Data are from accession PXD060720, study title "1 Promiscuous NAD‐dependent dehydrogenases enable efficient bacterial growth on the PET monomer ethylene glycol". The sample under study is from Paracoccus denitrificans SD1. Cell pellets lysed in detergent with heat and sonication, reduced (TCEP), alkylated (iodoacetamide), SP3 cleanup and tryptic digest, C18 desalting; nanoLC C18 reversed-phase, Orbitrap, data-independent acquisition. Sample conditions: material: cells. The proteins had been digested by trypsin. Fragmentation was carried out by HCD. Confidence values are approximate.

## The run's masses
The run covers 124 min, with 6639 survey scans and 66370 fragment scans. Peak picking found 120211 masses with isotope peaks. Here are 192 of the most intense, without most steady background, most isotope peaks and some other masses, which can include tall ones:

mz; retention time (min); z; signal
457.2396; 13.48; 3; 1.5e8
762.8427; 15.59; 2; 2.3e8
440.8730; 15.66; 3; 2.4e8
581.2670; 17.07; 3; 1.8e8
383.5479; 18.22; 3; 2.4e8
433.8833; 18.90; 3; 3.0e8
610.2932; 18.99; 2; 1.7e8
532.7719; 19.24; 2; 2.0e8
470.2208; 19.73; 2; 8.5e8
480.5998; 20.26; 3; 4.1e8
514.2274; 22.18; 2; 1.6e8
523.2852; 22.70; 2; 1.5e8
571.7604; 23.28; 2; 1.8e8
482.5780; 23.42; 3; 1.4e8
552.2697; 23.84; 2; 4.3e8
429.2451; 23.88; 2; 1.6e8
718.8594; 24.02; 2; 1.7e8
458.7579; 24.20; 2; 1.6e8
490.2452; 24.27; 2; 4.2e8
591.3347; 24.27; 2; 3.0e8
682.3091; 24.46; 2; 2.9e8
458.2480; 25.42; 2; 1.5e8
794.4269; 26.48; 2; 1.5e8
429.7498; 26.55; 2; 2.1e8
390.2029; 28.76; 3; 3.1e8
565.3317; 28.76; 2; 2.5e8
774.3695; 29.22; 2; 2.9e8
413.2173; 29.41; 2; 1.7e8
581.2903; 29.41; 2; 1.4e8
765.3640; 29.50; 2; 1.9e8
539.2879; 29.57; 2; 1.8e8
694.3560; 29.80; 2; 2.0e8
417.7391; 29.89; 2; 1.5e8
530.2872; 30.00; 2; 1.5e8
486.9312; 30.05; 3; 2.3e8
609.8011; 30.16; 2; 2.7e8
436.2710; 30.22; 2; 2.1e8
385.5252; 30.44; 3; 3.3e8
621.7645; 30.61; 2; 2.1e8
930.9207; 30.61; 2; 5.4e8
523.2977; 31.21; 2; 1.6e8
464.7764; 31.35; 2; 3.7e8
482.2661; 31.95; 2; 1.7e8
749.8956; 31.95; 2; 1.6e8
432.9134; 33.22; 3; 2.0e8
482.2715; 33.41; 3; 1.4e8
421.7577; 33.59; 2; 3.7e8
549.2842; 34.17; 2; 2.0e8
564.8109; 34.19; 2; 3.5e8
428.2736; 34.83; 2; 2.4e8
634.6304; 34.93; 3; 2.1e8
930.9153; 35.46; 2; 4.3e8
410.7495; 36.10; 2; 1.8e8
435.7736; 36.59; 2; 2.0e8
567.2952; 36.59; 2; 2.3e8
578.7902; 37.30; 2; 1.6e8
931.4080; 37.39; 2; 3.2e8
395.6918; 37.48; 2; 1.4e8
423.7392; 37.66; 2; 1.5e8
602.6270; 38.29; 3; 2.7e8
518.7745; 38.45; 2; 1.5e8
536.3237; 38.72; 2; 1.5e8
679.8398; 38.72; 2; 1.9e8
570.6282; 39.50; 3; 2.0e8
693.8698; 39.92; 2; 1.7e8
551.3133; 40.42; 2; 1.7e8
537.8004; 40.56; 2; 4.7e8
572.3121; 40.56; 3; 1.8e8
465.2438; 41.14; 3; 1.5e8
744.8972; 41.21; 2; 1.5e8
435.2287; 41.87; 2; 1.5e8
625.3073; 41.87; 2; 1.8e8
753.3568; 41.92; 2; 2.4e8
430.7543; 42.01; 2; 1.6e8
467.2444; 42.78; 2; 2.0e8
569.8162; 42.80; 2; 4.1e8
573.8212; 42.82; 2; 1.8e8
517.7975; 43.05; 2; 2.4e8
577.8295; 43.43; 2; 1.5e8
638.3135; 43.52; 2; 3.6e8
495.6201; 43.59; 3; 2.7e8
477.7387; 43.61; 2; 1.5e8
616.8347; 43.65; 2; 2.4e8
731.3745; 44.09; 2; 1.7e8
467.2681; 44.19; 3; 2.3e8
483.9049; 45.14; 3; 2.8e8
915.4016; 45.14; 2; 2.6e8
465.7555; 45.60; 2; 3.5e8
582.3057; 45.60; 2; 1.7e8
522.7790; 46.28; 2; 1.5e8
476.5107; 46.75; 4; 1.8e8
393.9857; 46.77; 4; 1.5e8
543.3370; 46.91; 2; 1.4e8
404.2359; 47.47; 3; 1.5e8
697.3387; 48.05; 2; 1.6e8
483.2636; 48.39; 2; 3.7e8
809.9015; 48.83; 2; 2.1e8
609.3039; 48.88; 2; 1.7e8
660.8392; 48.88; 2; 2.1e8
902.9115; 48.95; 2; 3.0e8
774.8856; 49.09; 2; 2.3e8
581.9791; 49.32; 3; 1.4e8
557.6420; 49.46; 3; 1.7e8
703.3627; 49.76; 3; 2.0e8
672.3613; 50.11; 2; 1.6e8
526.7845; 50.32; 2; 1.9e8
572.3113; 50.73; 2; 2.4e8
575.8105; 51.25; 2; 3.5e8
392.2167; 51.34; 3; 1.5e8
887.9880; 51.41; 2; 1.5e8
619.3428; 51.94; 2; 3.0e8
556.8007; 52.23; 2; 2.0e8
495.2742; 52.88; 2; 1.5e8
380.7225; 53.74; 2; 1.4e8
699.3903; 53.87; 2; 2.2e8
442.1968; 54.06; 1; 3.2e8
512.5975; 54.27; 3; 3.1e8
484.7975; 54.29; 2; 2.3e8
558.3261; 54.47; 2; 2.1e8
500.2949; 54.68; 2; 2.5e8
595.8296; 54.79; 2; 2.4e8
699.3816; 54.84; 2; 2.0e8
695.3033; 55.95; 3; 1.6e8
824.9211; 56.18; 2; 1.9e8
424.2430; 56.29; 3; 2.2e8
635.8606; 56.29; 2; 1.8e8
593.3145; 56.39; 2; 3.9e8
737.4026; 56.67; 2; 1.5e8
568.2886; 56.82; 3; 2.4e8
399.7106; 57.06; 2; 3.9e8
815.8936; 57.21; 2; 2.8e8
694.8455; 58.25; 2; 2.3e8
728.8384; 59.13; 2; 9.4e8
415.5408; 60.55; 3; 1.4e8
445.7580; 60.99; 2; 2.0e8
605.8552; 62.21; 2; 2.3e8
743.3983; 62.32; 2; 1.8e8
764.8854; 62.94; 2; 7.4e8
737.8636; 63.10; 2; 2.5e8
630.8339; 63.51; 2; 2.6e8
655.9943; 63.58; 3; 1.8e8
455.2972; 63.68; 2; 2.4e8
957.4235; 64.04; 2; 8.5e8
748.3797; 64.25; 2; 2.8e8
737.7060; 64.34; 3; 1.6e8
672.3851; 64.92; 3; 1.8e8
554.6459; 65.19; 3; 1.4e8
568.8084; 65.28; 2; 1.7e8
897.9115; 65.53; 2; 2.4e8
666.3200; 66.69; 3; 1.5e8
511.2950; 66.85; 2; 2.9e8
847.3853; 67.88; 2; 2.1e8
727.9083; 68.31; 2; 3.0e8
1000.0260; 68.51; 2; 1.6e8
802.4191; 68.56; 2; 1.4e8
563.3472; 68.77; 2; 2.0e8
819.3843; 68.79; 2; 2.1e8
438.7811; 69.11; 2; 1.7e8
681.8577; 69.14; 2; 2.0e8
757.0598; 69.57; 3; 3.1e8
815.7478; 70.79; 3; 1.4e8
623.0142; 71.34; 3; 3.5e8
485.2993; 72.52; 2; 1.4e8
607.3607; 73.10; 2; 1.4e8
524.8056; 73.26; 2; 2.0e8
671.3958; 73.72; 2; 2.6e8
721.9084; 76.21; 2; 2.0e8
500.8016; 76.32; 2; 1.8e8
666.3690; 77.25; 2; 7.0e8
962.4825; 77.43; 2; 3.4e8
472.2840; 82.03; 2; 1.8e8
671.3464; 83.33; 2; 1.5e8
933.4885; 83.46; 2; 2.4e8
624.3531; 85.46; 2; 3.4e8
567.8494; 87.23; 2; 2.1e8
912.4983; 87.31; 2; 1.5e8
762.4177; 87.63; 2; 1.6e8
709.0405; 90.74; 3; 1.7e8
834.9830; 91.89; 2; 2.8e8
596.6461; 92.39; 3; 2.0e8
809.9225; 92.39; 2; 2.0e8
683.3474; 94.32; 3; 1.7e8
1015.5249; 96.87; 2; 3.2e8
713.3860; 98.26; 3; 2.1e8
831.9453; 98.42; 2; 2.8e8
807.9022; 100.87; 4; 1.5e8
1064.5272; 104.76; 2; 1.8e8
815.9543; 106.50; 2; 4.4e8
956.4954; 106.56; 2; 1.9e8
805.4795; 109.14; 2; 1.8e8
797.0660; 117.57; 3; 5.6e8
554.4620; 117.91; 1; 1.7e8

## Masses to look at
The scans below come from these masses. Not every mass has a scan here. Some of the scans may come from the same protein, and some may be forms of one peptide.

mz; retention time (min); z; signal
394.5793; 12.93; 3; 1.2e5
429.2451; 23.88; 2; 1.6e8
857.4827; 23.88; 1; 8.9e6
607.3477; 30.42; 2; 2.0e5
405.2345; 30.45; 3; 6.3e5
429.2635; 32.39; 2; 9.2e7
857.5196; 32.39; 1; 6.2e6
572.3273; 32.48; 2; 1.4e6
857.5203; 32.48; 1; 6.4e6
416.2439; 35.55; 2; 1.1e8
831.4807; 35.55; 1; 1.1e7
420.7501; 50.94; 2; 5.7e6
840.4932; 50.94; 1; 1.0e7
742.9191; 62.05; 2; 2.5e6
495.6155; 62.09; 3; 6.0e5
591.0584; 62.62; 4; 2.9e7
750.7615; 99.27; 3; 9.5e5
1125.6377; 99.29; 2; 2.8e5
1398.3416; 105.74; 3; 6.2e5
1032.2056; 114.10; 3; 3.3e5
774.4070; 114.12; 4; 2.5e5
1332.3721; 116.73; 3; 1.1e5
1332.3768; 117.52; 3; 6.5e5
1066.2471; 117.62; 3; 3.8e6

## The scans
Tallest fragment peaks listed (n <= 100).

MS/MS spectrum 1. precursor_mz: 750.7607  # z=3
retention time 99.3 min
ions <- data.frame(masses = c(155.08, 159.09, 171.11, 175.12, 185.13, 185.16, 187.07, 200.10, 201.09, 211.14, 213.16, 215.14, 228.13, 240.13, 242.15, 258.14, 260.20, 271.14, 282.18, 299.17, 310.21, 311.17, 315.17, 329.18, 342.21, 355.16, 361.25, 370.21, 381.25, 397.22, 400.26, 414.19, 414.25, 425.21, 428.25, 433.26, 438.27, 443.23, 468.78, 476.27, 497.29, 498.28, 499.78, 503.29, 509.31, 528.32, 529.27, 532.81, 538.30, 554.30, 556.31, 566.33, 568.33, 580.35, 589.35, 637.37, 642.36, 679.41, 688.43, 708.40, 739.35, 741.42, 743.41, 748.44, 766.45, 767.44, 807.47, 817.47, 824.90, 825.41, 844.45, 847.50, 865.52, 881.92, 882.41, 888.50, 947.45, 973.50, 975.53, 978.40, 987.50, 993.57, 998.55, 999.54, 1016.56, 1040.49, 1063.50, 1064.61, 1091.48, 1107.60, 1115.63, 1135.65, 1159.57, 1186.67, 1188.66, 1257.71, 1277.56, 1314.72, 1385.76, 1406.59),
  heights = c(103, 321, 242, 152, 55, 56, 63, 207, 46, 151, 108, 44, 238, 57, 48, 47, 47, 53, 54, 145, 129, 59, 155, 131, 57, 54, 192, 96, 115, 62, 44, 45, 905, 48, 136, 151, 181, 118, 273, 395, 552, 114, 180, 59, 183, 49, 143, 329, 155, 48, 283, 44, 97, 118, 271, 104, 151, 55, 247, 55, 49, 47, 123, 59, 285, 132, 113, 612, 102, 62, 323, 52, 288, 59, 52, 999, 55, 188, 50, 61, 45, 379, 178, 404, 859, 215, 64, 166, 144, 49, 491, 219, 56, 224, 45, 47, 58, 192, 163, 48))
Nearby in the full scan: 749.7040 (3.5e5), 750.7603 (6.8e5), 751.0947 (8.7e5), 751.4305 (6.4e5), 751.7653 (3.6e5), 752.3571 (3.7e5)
ID: IGSAVGAPLVAGAAVQAEVIDTIK (near certain, 99%)
Source protein: Large ribosomal subunit protein bL21 (rplU, A1B9H5)
Peak assignments: 171.11 = b2, 185.16 = int(LV-CO), 200.10 = int(QA), 201.09 = int(AE), 211.14 = int(PL), 213.16 = int(LV), 215.14 = int(TI), 228.13 = int(VQ), 240.13 = b3-H2O, 242.15 = int(AAV), 258.14 = b3, 260.20 = y2, 271.14 = int(AGAA), 282.18 = int(APL), 299.17 = int(AVQ), 310.21 = int(PLV), 311.17 = b4-H2O, 315.17 = int(GSAV), 329.18 = b4, 361.25 = y3, 370.21 = int(AAVQ), 381.25 = int(APLV), 400.26 = a5, 428.25 = b5, 438.27 = int(PLVAG), 476.27 = y4, 499.78 = y9-H2O++, 509.31 = int(PLVAGA), 538.30 = b7-H2O, 556.31 = b7, 589.35 = y5, 688.43 = y6, 748.44 = b9-H2O, 766.45 = b9, 817.47 = y7, 847.50 = b10-H2O, 865.52 = b10, 888.50 = y8, 993.57 = b12, 998.55 = y9-H2O, 999.54 = y9-NH3, 1016.56 = y9, 1064.61 = b13, 1115.63 = y10, 1135.65 = b14, 1186.67 = y11, 1257.71 = y12, 1314.72 = y13, 1385.76 = y14

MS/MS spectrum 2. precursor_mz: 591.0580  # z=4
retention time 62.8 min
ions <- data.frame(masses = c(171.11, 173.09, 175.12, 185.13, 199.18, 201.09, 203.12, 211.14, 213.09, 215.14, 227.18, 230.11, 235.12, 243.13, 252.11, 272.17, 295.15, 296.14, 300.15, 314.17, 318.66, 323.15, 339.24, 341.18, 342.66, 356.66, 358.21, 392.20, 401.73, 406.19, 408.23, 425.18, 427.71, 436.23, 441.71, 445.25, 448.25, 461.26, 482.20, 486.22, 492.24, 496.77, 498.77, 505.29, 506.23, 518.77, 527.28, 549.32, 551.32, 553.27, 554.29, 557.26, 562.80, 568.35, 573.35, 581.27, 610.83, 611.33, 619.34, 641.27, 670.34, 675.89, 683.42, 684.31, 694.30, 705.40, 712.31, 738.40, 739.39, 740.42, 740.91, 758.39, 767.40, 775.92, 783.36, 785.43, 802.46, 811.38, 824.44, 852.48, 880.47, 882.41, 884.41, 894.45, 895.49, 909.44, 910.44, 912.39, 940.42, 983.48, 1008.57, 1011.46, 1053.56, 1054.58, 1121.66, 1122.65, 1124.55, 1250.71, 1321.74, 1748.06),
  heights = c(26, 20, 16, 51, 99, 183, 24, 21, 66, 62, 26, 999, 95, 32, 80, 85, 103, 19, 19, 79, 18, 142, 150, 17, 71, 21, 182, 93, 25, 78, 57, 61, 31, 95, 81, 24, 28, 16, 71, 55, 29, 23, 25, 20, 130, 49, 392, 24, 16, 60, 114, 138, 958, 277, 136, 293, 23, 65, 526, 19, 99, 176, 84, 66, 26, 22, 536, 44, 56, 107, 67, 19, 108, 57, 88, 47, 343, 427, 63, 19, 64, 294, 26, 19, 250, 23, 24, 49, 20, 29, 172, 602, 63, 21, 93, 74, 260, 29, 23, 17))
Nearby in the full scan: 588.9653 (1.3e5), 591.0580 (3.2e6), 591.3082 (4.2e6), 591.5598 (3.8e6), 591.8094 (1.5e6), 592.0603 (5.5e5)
ID: unidentified

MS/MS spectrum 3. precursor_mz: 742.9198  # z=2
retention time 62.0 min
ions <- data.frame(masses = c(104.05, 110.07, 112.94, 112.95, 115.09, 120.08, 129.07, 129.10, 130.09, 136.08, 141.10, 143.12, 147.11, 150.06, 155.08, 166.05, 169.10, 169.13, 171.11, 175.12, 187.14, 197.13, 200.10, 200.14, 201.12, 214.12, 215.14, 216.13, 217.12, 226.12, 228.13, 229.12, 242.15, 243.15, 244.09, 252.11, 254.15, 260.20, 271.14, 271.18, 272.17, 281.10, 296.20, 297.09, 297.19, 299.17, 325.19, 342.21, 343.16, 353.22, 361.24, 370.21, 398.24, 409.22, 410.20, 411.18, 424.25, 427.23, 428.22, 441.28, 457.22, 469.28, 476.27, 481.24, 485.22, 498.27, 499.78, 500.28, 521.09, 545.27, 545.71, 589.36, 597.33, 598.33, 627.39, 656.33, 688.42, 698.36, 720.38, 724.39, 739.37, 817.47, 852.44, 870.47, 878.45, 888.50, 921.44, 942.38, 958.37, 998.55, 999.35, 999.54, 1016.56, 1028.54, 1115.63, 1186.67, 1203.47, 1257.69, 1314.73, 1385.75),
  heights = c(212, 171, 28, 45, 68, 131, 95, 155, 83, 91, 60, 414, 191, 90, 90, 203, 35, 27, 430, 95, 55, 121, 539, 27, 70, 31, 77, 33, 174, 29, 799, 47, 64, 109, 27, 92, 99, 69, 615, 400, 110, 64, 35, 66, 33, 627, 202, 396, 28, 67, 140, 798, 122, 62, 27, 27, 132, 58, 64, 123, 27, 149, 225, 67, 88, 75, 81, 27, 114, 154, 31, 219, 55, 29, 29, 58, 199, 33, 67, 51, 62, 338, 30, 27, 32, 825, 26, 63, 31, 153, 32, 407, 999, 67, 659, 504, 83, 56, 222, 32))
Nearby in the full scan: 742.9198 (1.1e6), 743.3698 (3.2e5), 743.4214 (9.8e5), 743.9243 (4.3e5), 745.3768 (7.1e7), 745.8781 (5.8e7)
Relative to scan 1, this peptide measures about 765.44 Da lighter. The peaks in common include scan 1's y6, y7, y8, y9, y10, y11, y12 and y13. Shifted by that mass: scan 1's b12 to 228.13 (b3 here), b13 to 299.17 (b4 here), b14 to 370.21 (b5 here).
ID: VAGAAVQAEVIDTIK (near certain, 99%)
Source protein: Large ribosomal subunit protein bL21 (rplU, A1B9H5)
Peak assignments: 129.07 = int(AG), 129.10 = y1-H2O, 130.09 = y1-NH3, 143.12 = a2, 147.11 = y1, 171.11 = b2, 187.14 = int(TI-CO), 197.13 = int(TI-H2O), 200.10 = int(QA), 200.14 = a3, 201.12 = int(EV-CO), 215.14 = int(TI), 228.13 = b3, 229.12 = int(EV), 242.15 = int(AAV), 260.20 = y2, 271.14 = int(AGAA), 271.18 = a4, 299.17 = b4, 342.21 = a5, 361.24 = y3, 370.21 = b5, 428.22 = int(VQAE), 441.28 = a6, 469.28 = b6, 476.27 = y4, 499.78 = y9-H2O++, 500.28 = y9-NH3++, 589.36 = y5, 597.33 = b7, 688.42 = y6, 817.47 = y7, 888.50 = y8, 998.55 = y9-H2O, 999.54 = y9-NH3, 1016.56 = y9, 1115.63 = y10, 1186.67 = y11, 1257.69 = y12, 1314.73 = y13

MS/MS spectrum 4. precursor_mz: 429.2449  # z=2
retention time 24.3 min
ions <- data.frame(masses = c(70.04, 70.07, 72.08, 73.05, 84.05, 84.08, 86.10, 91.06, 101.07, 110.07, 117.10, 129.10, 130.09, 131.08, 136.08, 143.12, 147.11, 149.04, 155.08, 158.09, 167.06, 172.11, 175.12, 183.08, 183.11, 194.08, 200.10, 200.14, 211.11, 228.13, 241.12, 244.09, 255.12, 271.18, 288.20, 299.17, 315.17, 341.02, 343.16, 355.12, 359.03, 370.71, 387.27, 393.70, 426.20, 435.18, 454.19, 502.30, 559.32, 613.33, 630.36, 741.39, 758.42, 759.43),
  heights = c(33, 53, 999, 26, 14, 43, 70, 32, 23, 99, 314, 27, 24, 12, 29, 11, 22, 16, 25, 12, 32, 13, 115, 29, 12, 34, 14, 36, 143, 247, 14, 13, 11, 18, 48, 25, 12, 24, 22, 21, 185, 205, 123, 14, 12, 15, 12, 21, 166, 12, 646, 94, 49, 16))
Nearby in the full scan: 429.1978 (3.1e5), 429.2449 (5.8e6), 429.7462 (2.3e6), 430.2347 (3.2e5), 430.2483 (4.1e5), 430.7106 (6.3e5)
ID: VQAGDVLR (near certain, 99%)
Source protein: Large ribosomal subunit protein bL21 (rplU, A1B9H5)
Peak assignments: 72.08 = imm(V), 84.05 = imm(Q-NH3), 86.10 = imm(L/I), 101.07 = imm(Q), 158.09 = y1-NH3, 172.11 = int(QA-CO), 175.12 = y1, 200.10 = int(QA), 200.14 = a2, 211.11 = b2-NH3, 228.13 = b2, 244.09 = int(AGD), 271.18 = a3, 288.20 = y2, 299.17 = b3, 343.16 = int(AGDV), 370.71 = y7-H2O++, 387.27 = y3, 454.19 = b5-NH3, 502.30 = y4, 559.32 = y5, 613.33 = y6-NH3, 630.36 = y6, 741.39 = y7-NH3, 758.42 = y7

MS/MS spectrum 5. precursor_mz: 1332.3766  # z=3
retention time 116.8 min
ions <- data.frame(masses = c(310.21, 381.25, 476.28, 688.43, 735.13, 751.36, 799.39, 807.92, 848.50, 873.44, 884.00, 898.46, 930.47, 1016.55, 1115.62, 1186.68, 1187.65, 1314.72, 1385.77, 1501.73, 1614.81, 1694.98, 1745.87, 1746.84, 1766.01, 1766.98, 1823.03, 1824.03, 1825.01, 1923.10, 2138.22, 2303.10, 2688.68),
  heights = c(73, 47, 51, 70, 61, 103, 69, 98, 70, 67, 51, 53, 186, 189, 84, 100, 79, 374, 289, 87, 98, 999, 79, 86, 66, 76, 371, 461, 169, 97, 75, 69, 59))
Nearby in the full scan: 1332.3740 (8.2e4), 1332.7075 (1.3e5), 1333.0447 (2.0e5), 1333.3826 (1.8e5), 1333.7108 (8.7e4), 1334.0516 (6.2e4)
Relative to scan 1, the neutral mass is about 1744.85 Da heavier. The peaks in common include that scan's y4, y6, y9, y10, y11, y13 and y14.
ID: LNAEAGDKVQFNDVLMIGSAVGAPLVAGAAVQAEVIDTIK (very likely, 90%)
Source protein: Large ribosomal subunit protein bL21 (rplU, A1B9H5)
Peak assignments: 310.21 = int(PLV), 381.25 = int(APLV), 476.28 = y4, 688.43 = y6, 751.36 = b14++, 799.39 = b8, 807.92 = b15++, 873.44 = b16++, 898.46 = b9, 1016.55 = y9, 1115.62 = y10, 1186.68 = y11, 1314.72 = y13, 1385.77 = y14, 1501.73 = b14, 1614.81 = b15, 1694.98 = y17, 1745.87 = b16, 1766.01 = y18, 1823.03 = y19, 1824.03 = y19 13C

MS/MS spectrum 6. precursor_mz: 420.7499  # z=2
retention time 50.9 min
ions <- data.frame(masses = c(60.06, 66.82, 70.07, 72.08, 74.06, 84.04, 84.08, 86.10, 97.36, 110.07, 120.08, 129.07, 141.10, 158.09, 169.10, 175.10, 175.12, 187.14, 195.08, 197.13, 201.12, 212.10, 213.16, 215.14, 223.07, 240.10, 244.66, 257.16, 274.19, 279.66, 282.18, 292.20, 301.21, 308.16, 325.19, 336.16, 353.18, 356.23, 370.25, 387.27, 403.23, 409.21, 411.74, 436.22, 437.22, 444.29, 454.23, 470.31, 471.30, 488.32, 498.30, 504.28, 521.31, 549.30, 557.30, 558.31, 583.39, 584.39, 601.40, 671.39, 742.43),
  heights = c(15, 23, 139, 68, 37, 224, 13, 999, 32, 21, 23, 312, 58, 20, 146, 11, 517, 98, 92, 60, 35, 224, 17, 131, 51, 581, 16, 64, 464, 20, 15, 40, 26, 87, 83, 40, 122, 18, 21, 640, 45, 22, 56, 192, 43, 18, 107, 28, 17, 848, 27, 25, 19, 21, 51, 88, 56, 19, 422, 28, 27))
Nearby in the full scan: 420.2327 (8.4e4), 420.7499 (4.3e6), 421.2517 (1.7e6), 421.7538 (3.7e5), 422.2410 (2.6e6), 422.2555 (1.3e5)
ID: (-17.03)-QQLTLVR (near certain, 99%)
Source protein: Large ribosomal subunit protein bL21 (rplU, A1B9H5)
Peak assignments: 72.08 = imm(V), 74.06 = imm(T), 84.04 = a1, 86.10 = imm(L/I), 158.09 = y1-NH3, 175.12 = y1, 187.14 = int(LT-CO), 197.13 = int(LT-H2O), 212.10 = a2, 213.16 = int(LV), 215.14 = int(LT), 223.07 = b2-NH3, 240.10 = b2, 244.66 = y4++, 257.16 = y2-NH3, 274.19 = y2, 292.20 = y5-H2O++, 301.21 = y5++, 325.19 = a3, 336.16 = b3-NH3, 353.18 = b3, 356.23 = y6-H2O++, 370.25 = y3-NH3, 387.27 = y3, 411.74 = parent-H2O++, 436.22 = b4-H2O, 454.23 = b4, 470.31 = y4-H2O, 471.30 = y4-NH3, 488.32 = y4, 549.30 = b5-H2O, 583.39 = y5-H2O, 601.40 = y5

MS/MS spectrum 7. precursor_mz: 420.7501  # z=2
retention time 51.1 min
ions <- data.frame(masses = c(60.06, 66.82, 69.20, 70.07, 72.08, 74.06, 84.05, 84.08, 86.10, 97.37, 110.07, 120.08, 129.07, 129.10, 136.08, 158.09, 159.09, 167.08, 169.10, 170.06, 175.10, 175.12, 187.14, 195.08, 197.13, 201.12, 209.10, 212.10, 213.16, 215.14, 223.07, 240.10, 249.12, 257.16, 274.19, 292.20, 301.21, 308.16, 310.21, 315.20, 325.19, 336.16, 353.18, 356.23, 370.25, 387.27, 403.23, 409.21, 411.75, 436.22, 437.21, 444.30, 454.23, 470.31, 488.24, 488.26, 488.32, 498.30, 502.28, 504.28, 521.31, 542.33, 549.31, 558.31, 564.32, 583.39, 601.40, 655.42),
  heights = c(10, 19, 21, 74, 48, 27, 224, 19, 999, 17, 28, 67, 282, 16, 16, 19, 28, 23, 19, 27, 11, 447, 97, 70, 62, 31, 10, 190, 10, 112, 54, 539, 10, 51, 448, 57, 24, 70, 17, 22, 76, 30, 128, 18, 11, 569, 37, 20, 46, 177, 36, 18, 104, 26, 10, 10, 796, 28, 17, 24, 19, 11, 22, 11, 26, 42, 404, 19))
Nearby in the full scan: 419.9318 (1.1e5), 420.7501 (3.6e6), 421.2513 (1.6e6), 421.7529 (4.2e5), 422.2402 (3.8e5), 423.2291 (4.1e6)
The same precursor as scan 6 and at about the same time. Shared peaks include that scan's b3, b4, y1, y2, y3, y4, y5 and y5++.
ID: (-17.03)-QQLTLVR (near certain, 99%)
Source protein: Large ribosomal subunit protein bL21 (rplU, A1B9H5)
Peak assignments: 72.08 = imm(V), 74.06 = imm(T), 84.05 = a1, 86.10 = imm(L/I), 158.09 = y1-NH3, 175.12 = y1, 187.14 = int(LT-CO), 197.13 = int(LT-H2O), 212.10 = a2, 213.16 = int(LV), 215.14 = int(LT), 223.07 = b2-NH3, 240.10 = b2, 257.16 = y2-NH3, 274.19 = y2, 292.20 = y5-H2O++, 301.21 = y5++, 325.19 = a3, 336.16 = b3-NH3, 353.18 = b3, 356.23 = y6-H2O++, 370.25 = y3-NH3, 387.27 = y3, 411.75 = parent-H2O++, 436.22 = b4-H2O, 437.21 = b4-NH3, 454.23 = b4, 470.31 = y4-H2O, 488.32 = y4, 549.31 = b5-H2O, 583.39 = y5-H2O, 601.40 = y5

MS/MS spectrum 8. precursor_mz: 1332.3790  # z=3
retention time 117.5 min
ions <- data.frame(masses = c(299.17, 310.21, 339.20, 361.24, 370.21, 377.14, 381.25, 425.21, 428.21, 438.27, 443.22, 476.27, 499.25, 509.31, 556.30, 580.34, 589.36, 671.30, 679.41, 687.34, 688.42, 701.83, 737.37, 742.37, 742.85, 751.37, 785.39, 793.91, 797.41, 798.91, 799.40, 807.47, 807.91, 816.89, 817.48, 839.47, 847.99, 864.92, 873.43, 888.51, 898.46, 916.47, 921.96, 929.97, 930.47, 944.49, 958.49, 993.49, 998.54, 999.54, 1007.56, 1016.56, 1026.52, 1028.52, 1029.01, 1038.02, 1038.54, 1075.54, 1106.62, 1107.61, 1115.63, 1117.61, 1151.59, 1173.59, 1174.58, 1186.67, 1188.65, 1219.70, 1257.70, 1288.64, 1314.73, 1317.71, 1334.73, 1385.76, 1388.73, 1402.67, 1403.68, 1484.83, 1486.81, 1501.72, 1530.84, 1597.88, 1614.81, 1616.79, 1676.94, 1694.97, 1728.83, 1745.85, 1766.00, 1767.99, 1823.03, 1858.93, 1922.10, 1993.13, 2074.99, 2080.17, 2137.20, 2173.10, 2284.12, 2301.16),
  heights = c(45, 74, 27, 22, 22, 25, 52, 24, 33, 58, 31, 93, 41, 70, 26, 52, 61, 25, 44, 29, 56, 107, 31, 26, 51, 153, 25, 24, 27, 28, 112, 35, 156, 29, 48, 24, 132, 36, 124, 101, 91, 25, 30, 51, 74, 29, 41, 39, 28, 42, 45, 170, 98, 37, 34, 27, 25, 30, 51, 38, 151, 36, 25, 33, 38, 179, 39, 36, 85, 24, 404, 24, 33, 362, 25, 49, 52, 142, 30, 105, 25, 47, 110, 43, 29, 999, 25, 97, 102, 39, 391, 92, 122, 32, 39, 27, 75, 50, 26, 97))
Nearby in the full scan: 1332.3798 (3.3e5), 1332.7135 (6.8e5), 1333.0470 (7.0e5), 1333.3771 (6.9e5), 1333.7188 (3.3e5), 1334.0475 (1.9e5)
Same precursor as scan 5. Recurring here: scan 5's y9, y10, y11, y13, y14, y17, y18 and y19.
ID: LNAEAGDKVQFNDVLMIGSAVGAPLVAGAAVQAEVIDTIK (near certain, 99%)
Source protein: Large ribosomal subunit protein bL21 (rplU, A1B9H5)
Peak assignments: 299.17 = b3, 310.21 = int(PLV), 339.20 = int(GAPL), 361.24 = y3, 370.21 = int(AAVQ), 377.14 = int(FND), 381.25 = int(APLV), 428.21 = b4, 438.27 = int(PLVAG), 476.27 = y4, 499.25 = b5, 509.31 = int(PLVAGA), 589.36 = y5, 671.30 = b7, 688.42 = y6, 701.83 = b13++, 742.37 = b14-H2O++, 742.85 = b14-NH3++, 751.37 = b14++, 798.91 = b15-H2O++, 799.40 = b8, 807.91 = b15++, 839.47 = y17-NH3++, 847.99 = y17++, 864.92 = b16-NH3++, 873.43 = b16++, 888.51 = y8, 898.46 = b9, 929.97 = b17++, 930.47 = b17++ 13C, 958.49 = b18++, 993.49 = b19-NH3++, 998.54 = y9-H2O, 999.54 = y9-NH3, 1016.56 = y9, 1026.52 = b10, 1028.52 = b20-H2O++, 1029.01 = b20-NH3++, 1115.63 = y10, 1173.59 = b11, 1186.67 = y11, 1257.70 = y12, 1314.73 = y13, 1385.76 = y14, 1402.67 = b13, 1403.68 = b13 13C, 1484.83 = y15, 1501.72 = b14, 1614.81 = b15, 1676.94 = y17-H2O, 1694.97 = y17, 1728.83 = b16-NH3, 1745.85 = b16, 1766.00 = y18, 1823.03 = y19, 1858.93 = b17, 1922.10 = y20, 1993.13 = y21, 2080.17 = y22, 2137.20 = y23, 2173.10 = b21, 2284.12 = b23-NH3, 2301.16 = b23

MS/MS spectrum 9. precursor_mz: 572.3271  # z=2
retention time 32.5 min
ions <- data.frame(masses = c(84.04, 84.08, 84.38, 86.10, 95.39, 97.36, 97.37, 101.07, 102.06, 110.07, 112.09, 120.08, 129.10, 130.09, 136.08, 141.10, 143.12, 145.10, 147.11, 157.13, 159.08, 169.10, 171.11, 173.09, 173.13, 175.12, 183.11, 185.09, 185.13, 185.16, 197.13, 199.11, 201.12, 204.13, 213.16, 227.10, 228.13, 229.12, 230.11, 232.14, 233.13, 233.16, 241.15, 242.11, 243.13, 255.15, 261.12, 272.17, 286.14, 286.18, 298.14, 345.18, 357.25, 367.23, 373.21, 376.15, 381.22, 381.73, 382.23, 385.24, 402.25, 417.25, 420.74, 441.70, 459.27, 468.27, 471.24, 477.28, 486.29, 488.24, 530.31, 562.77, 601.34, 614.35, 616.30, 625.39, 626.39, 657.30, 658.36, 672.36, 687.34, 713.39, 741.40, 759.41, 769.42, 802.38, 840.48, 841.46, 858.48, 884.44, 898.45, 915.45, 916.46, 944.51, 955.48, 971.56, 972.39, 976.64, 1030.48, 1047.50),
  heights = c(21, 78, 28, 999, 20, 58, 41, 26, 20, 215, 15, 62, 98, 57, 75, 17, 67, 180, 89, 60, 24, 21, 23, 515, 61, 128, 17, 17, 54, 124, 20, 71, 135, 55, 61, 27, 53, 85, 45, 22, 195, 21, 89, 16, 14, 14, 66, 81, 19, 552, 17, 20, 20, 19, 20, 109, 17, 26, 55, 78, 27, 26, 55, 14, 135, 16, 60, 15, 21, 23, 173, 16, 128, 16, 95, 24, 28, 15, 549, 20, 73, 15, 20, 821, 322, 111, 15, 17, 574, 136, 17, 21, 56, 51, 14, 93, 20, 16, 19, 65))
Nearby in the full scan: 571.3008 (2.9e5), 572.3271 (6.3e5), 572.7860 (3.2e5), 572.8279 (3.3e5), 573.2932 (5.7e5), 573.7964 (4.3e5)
ID: TAIVTGAAGGIGR (near certain, 99%)
Source protein: Short-chain dehydrogenase/reductase SDR (Pden_2384, A1B4N0)
Peak assignments: 86.10 = imm(L/I), 112.09 = imm(R-NH3), 143.12 = int(GI-CO), 145.10 = a2, 157.13 = int(AI-CO), 159.08 = int(TG), 171.11 = int(GI), 173.09 = b2, 173.13 = int(VT-CO), 175.12 = y1, 183.11 = int(VT-H2O), 185.13 = int(AI), 185.16 = int(IV-CO), 201.12 = int(VT), 213.16 = int(IV), 228.13 = int(GGI), 230.11 = int(TGA), 232.14 = y2, 286.18 = b3, 357.25 = a4, 385.24 = b4, 402.25 = y4, 420.74 = y10-H2O++, 459.27 = y5, 477.28 = y11-H2O++, 486.29 = b5, 530.31 = y6, 601.34 = y7, 614.35 = b7, 658.36 = y8, 741.40 = y9-H2O, 759.41 = y9, 841.46 = y10-NH3, 858.48 = y10, 971.56 = y11

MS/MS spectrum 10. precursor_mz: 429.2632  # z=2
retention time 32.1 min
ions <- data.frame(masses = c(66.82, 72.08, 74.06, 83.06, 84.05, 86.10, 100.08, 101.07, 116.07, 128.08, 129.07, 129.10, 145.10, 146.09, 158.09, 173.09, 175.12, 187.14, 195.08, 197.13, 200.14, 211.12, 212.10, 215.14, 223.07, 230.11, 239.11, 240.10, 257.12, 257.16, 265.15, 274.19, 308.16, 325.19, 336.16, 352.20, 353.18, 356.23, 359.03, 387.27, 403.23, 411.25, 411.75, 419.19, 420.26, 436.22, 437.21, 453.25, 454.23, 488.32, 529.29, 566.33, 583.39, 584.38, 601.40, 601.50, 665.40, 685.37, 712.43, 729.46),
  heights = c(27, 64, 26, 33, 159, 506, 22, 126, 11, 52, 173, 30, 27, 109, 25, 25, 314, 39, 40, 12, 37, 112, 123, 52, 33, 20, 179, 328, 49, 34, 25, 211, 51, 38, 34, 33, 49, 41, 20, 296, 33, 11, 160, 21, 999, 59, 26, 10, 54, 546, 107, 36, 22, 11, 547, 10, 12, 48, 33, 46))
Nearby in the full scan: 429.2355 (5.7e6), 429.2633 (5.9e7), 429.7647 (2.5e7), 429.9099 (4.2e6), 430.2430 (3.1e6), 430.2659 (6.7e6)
Against scan 7, this peptide measures about 17.03 Da heavier. Recurring here: scan 7's y1, y2, y3, y4 and y5. Moved by the same mass: that scan's b2 to 257.12.
ID: QQLTLVR (near certain, 99%)
Source protein: Large ribosomal subunit protein bL21 (rplU, A1B9H5)
Peak assignments: 72.08 = imm(V), 74.06 = imm(T), 84.05 = imm(Q-NH3), 86.10 = imm(L/I), 101.07 = a1, 158.09 = y1-NH3, 175.12 = y1, 187.14 = int(LT-CO), 197.13 = int(LT-H2O), 215.14 = int(LT), 239.11 = b2-H2O, 240.10 = b2-NH3, 257.12 = b2, 257.16 = y2-NH3, 274.19 = y2, 352.20 = b3-H2O, 353.18 = b3-NH3, 356.23 = y6-H2O++, 387.27 = y3, 420.26 = parent-H2O++, 453.25 = b4-H2O, 454.23 = b4-NH3, 488.32 = y4, 566.33 = b5-H2O, 583.39 = y5-H2O, 584.38 = y5-NH3, 601.40 = y5, 665.40 = b6-H2O, 712.43 = y6-NH3, 729.46 = y6

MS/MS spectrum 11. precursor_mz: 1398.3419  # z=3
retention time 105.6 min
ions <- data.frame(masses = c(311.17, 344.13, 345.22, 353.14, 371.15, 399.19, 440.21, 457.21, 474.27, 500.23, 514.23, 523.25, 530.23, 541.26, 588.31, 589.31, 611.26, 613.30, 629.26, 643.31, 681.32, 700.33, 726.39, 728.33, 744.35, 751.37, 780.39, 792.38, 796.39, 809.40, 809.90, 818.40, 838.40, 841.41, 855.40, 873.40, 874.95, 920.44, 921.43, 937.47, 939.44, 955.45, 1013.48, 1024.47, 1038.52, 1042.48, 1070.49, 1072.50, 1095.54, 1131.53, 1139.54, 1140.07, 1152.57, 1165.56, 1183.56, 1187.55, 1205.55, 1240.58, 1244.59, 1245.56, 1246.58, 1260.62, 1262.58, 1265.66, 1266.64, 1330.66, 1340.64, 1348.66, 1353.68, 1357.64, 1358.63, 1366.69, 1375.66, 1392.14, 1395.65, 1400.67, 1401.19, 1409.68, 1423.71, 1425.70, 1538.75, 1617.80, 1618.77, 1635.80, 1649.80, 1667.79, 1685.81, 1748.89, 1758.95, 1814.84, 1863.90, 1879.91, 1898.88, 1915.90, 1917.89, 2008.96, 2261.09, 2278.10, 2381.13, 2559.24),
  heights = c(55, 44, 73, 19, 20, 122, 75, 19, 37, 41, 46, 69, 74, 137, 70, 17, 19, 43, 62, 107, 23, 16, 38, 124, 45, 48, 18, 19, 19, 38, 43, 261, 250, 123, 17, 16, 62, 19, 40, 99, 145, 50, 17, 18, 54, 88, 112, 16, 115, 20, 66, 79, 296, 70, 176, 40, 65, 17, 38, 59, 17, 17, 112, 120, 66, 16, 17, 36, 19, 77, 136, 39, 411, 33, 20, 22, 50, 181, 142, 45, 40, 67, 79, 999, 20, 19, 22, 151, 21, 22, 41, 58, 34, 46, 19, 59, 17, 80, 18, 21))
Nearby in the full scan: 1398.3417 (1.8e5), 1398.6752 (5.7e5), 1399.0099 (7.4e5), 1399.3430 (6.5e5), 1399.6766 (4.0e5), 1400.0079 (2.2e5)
ID: no peptide assigned

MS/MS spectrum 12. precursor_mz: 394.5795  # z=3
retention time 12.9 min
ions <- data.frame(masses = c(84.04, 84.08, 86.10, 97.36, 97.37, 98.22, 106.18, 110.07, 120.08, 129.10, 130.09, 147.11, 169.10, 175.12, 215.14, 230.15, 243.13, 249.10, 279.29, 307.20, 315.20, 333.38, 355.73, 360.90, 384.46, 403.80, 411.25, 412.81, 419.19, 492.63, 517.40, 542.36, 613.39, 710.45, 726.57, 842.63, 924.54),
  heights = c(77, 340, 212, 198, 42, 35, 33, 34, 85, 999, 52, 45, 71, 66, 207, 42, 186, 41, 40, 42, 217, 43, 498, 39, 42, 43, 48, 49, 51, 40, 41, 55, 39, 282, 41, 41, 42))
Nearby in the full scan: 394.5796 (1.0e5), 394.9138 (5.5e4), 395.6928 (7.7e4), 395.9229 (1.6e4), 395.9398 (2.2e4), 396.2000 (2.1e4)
ID: TKIEPAVKPAK (near certain, 99%)
Source protein: Large ribosomal subunit protein bL21 (rplU, A1B9H5)
Peak assignments: 84.04 = imm(E-H2O), 84.08 = imm(K-NH3), 86.10 = imm(L/I), 129.10 = y1-H2O, 130.09 = y1-NH3, 147.11 = y1, 230.15 = b2, 307.20 = y6++, 315.20 = y3, 355.73 = y7++, 360.90 = y10+++, 411.25 = y8-H2O++, 542.36 = y5, 613.39 = y6, 710.45 = y7

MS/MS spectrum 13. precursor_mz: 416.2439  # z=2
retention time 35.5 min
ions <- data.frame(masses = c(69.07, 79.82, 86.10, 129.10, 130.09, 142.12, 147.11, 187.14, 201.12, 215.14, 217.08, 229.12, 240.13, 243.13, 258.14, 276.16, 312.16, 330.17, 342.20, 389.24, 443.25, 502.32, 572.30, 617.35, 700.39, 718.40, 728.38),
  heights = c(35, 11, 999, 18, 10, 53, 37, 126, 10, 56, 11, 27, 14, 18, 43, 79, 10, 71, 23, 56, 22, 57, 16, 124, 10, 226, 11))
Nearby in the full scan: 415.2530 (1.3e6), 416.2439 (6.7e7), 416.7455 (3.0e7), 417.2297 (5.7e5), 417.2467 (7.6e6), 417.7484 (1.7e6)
ID: ITDLLEK (near certain, 99%)
Source protein: Large ribosomal subunit protein bL21 (rplU, A1B9H5)
Peak assignments: 86.10 = imm(L/I), 129.10 = y1-H2O, 130.09 = y1-NH3, 147.11 = y1, 187.14 = a2, 201.12 = int(DL-CO), 215.14 = b2, 217.08 = int(TD), 229.12 = int(DL), 243.13 = int(LE), 258.14 = y2-H2O, 276.16 = y2, 312.16 = b3-H2O, 330.17 = b3, 342.20 = int(DLL), 389.24 = y3, 443.25 = b4, 502.32 = y4, 617.35 = y5, 700.39 = y6-H2O, 718.40 = y6

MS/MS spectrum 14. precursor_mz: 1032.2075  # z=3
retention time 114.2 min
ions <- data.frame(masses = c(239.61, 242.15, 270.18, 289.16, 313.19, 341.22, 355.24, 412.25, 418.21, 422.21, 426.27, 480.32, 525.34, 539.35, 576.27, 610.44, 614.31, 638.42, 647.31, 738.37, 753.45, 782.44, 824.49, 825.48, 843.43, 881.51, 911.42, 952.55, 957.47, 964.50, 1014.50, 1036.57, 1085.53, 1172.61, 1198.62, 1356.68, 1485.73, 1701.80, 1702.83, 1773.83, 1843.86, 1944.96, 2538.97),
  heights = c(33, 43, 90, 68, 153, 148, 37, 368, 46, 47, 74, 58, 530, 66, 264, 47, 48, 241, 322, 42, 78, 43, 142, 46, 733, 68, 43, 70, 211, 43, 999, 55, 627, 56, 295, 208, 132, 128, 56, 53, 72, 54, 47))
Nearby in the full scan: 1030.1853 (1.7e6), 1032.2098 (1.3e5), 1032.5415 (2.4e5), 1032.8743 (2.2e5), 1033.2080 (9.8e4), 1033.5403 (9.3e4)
ID: AVVAALLDAGATVVAADTESALAGNPVAGTENR (near certain, 99%)
Source protein: Short-chain dehydrogenase/reductase SDR (Pden_2384, A1B4N0)
Peak assignments: 242.15 = int(VAA), 270.18 = b3, 289.16 = y2, 313.19 = int(ALAG), 341.22 = b4, 355.24 = int(VAAL), 412.25 = b5, 418.21 = y3, 422.21 = y8++, 525.34 = b6, 576.27 = y5, 638.42 = b7, 647.31 = y6, 753.45 = b8, 824.49 = b9, 843.43 = y8, 881.51 = b10, 952.55 = b11, 957.47 = y9, 1014.50 = y10, 1085.53 = y11, 1198.62 = y12, 1356.68 = y14, 1485.73 = y15, 1701.80 = y17, 1843.86 = y19

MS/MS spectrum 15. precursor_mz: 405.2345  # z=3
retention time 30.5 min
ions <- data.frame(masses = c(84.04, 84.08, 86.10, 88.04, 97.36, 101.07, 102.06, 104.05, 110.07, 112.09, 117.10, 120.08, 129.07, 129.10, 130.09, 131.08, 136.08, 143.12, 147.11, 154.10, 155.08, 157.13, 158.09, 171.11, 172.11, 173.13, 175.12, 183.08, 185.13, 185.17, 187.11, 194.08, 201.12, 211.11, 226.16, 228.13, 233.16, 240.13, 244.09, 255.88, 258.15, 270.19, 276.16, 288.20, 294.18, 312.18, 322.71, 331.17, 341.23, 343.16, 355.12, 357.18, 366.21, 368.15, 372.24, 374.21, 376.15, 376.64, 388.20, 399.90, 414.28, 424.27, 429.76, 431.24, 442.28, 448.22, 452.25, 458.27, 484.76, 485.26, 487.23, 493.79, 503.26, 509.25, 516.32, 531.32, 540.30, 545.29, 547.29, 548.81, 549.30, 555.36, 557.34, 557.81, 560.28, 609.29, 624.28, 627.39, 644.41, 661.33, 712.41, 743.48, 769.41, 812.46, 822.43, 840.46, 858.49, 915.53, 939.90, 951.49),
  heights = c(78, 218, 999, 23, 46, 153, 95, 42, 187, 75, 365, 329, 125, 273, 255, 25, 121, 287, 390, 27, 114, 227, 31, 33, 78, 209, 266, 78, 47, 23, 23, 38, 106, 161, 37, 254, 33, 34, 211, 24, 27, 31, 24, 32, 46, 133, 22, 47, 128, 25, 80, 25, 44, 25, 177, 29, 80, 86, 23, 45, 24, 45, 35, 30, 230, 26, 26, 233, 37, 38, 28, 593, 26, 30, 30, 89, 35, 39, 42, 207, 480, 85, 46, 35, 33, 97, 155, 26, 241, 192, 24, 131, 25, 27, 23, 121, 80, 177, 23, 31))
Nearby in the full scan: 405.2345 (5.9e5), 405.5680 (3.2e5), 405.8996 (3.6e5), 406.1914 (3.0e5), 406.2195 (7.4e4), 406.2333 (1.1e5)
Relative to scan 4, this peptide measures about 356.21 Da heavier. Shared peaks include scan 4's b2. Shifted by that mass: scan 4's y1 to 531.32 (y4 here), y2 to 644.41 (y5 here), y3 to 743.48 (y6 here), y5 to 915.53 (y8 here).
ID: VQAGDVLRVEK (near certain, 99%)
Source protein: Large ribosomal subunit protein bL21 (rplU, A1B9H5)
Peak assignments: 84.04 = imm(E-H2O), 84.08 = imm(K-NH3), 86.10 = imm(L/I), 88.04 = imm(D), 101.07 = imm(Q), 102.06 = imm(E), 112.09 = imm(R-NH3), 129.07 = int(AG), 129.10 = y1-H2O, 130.09 = y1-NH3, 147.11 = y1, 211.11 = b2-NH3, 228.13 = b2, 244.09 = int(AGD), 258.15 = y2-H2O, 270.19 = int(LR), 276.16 = y2, 322.71 = y5++, 343.16 = int(AGDV), 372.24 = y6++, 429.76 = y7++, 458.27 = y8++, 493.79 = y9++, 531.32 = y4, 548.81 = y10-H2O++, 549.30 = y10-NH3++, 557.81 = y10++, 627.39 = y5-NH3, 644.41 = y5, 743.48 = y6, 915.53 = y8

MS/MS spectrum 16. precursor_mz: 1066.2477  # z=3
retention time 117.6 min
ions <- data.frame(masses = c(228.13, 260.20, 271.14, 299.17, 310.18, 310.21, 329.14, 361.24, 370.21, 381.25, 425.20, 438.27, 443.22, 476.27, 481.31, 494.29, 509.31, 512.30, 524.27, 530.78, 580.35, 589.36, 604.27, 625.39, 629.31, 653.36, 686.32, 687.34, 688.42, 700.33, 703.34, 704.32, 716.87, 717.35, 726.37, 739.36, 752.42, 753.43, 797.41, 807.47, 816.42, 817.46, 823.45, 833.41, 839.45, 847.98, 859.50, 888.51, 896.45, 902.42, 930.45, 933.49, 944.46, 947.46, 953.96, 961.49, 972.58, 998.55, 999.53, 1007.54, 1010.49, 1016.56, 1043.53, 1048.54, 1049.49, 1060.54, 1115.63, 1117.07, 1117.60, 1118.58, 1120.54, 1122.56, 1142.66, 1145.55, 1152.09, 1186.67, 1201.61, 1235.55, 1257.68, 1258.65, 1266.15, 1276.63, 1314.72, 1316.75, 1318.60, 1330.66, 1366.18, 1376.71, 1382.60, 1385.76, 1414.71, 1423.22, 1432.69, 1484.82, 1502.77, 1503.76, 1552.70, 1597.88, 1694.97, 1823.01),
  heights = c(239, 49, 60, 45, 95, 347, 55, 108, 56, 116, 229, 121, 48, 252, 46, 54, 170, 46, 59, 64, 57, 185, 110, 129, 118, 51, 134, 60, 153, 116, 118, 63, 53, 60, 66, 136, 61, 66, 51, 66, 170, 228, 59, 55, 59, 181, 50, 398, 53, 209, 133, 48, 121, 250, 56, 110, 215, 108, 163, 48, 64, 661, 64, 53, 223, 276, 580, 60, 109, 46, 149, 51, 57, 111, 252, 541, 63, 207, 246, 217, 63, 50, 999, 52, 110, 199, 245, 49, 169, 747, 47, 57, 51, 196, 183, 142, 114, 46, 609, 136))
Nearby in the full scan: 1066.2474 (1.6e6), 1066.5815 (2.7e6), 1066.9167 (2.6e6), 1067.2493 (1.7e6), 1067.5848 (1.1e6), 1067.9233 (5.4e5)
Against scan 5, this peptide measures about 798.39 Da lighter. Shared peaks include scan 5's y6, y9, y10, y11, y13, y14, y17 and y19. Shifted by that mass: that scan's b14 to 703.34 (b6 here), b15 to 816.42 (b7 here).
ID: VQFNDVLMIGSAVGAPLVAGAAVQAEVIDTIK (near certain, 99%)
Source protein: Large ribosomal subunit protein bL21 (rplU, A1B9H5)
Peak assignments: 228.13 = b2, 260.20 = y2, 271.14 = int(AGAA), 299.17 = int(AVQ), 310.21 = int(PLV), 329.14 = int(NDV), 361.24 = y3, 370.21 = int(AAVQ), 381.25 = int(APLV), 438.27 = int(PLVAG), 476.27 = y4, 509.31 = int(PLVAGA), 589.36 = y5, 604.27 = b5, 686.32 = b6-NH3, 688.42 = y6, 703.34 = b6, 816.42 = b7, 817.46 = y7, 847.98 = y17++, 888.51 = y8, 930.45 = b8-NH3, 947.46 = b8, 998.55 = y9-H2O, 999.53 = y9-NH3, 1016.56 = y9, 1043.53 = b9-NH3, 1060.54 = b9, 1115.63 = y10, 1186.67 = y11, 1314.72 = y13, 1385.76 = y14, 1414.71 = b14-NH3, 1484.82 = y15, 1502.77 = b15, 1694.97 = y17, 1823.01 = y19

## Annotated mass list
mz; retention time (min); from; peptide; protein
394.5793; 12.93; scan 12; TKIEPAVKPAK; rplU
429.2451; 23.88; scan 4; VQAGDVLR; rplU
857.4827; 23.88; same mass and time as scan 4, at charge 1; VQAGDVLR; rplU
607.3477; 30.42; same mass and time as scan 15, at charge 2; VQAGDVLRVEK; rplU
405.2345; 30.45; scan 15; VQAGDVLRVEK; rplU
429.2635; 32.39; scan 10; QQLTLVR; rplU
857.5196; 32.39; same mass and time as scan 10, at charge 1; QQLTLVR; rplU
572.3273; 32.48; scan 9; TAIVTGAAGGIGR; Short-chain dehydrogenase/reductase SDR (A1B4N0)
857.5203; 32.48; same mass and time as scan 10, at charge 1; QQLTLVR; rplU
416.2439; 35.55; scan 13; ITDLLEK; rplU
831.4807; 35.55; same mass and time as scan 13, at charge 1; ITDLLEK; rplU
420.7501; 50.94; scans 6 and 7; (-17.03)-QQLTLVR; rplU
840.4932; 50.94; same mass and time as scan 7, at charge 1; (-17.03)-QQLTLVR; rplU
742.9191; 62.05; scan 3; VAGAAVQAEVIDTIK; rplU
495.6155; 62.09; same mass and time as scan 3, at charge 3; VAGAAVQAEVIDTIK; rplU
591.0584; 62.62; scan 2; unknown; -
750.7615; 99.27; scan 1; IGSAVGAPLVAGAAVQAEVIDTIK; rplU
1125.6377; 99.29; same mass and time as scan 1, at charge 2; IGSAVGAPLVAGAAVQAEVIDTIK; rplU
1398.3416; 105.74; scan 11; unknown; -
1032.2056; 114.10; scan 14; AVVAALLDAGATVVAADTESALAGNPVAGTENR; Short-chain dehydrogenase/reductase SDR (A1B4N0)
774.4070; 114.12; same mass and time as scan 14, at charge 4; AVVAALLDAGATVVAADTESALAGNPVAGTENR; Short-chain dehydrogenase/reductase SDR (A1B4N0)
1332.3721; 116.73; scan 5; LNAEAGDKVQFNDVLMIGSAVGAPLVAGAAVQAEVIDTIK; rplU
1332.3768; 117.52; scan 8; LNAEAGDKVQFNDVLMIGSAVGAPLVAGAAVQAEVIDTIK; rplU
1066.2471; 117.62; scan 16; VQFNDVLMIGSAVGAPLVAGAAVQAEVIDTIK; rplU

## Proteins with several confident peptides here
- Scans 1, 3, 4, 5, 6, 7, 8, 10, 12, 13, 15 and 16: 9 peptides of Large ribosomal subunit protein bL21 (rplU, A1B9H5). These scans cover residues 14-64, 88-101 and 116-126 of its 140 residues.
- Scans 9 and 14: 2 peptides of Short-chain dehydrogenase/reductase SDR (Pden_2384, A1B4N0). These scans cover residues 10-55 of its 256 residues.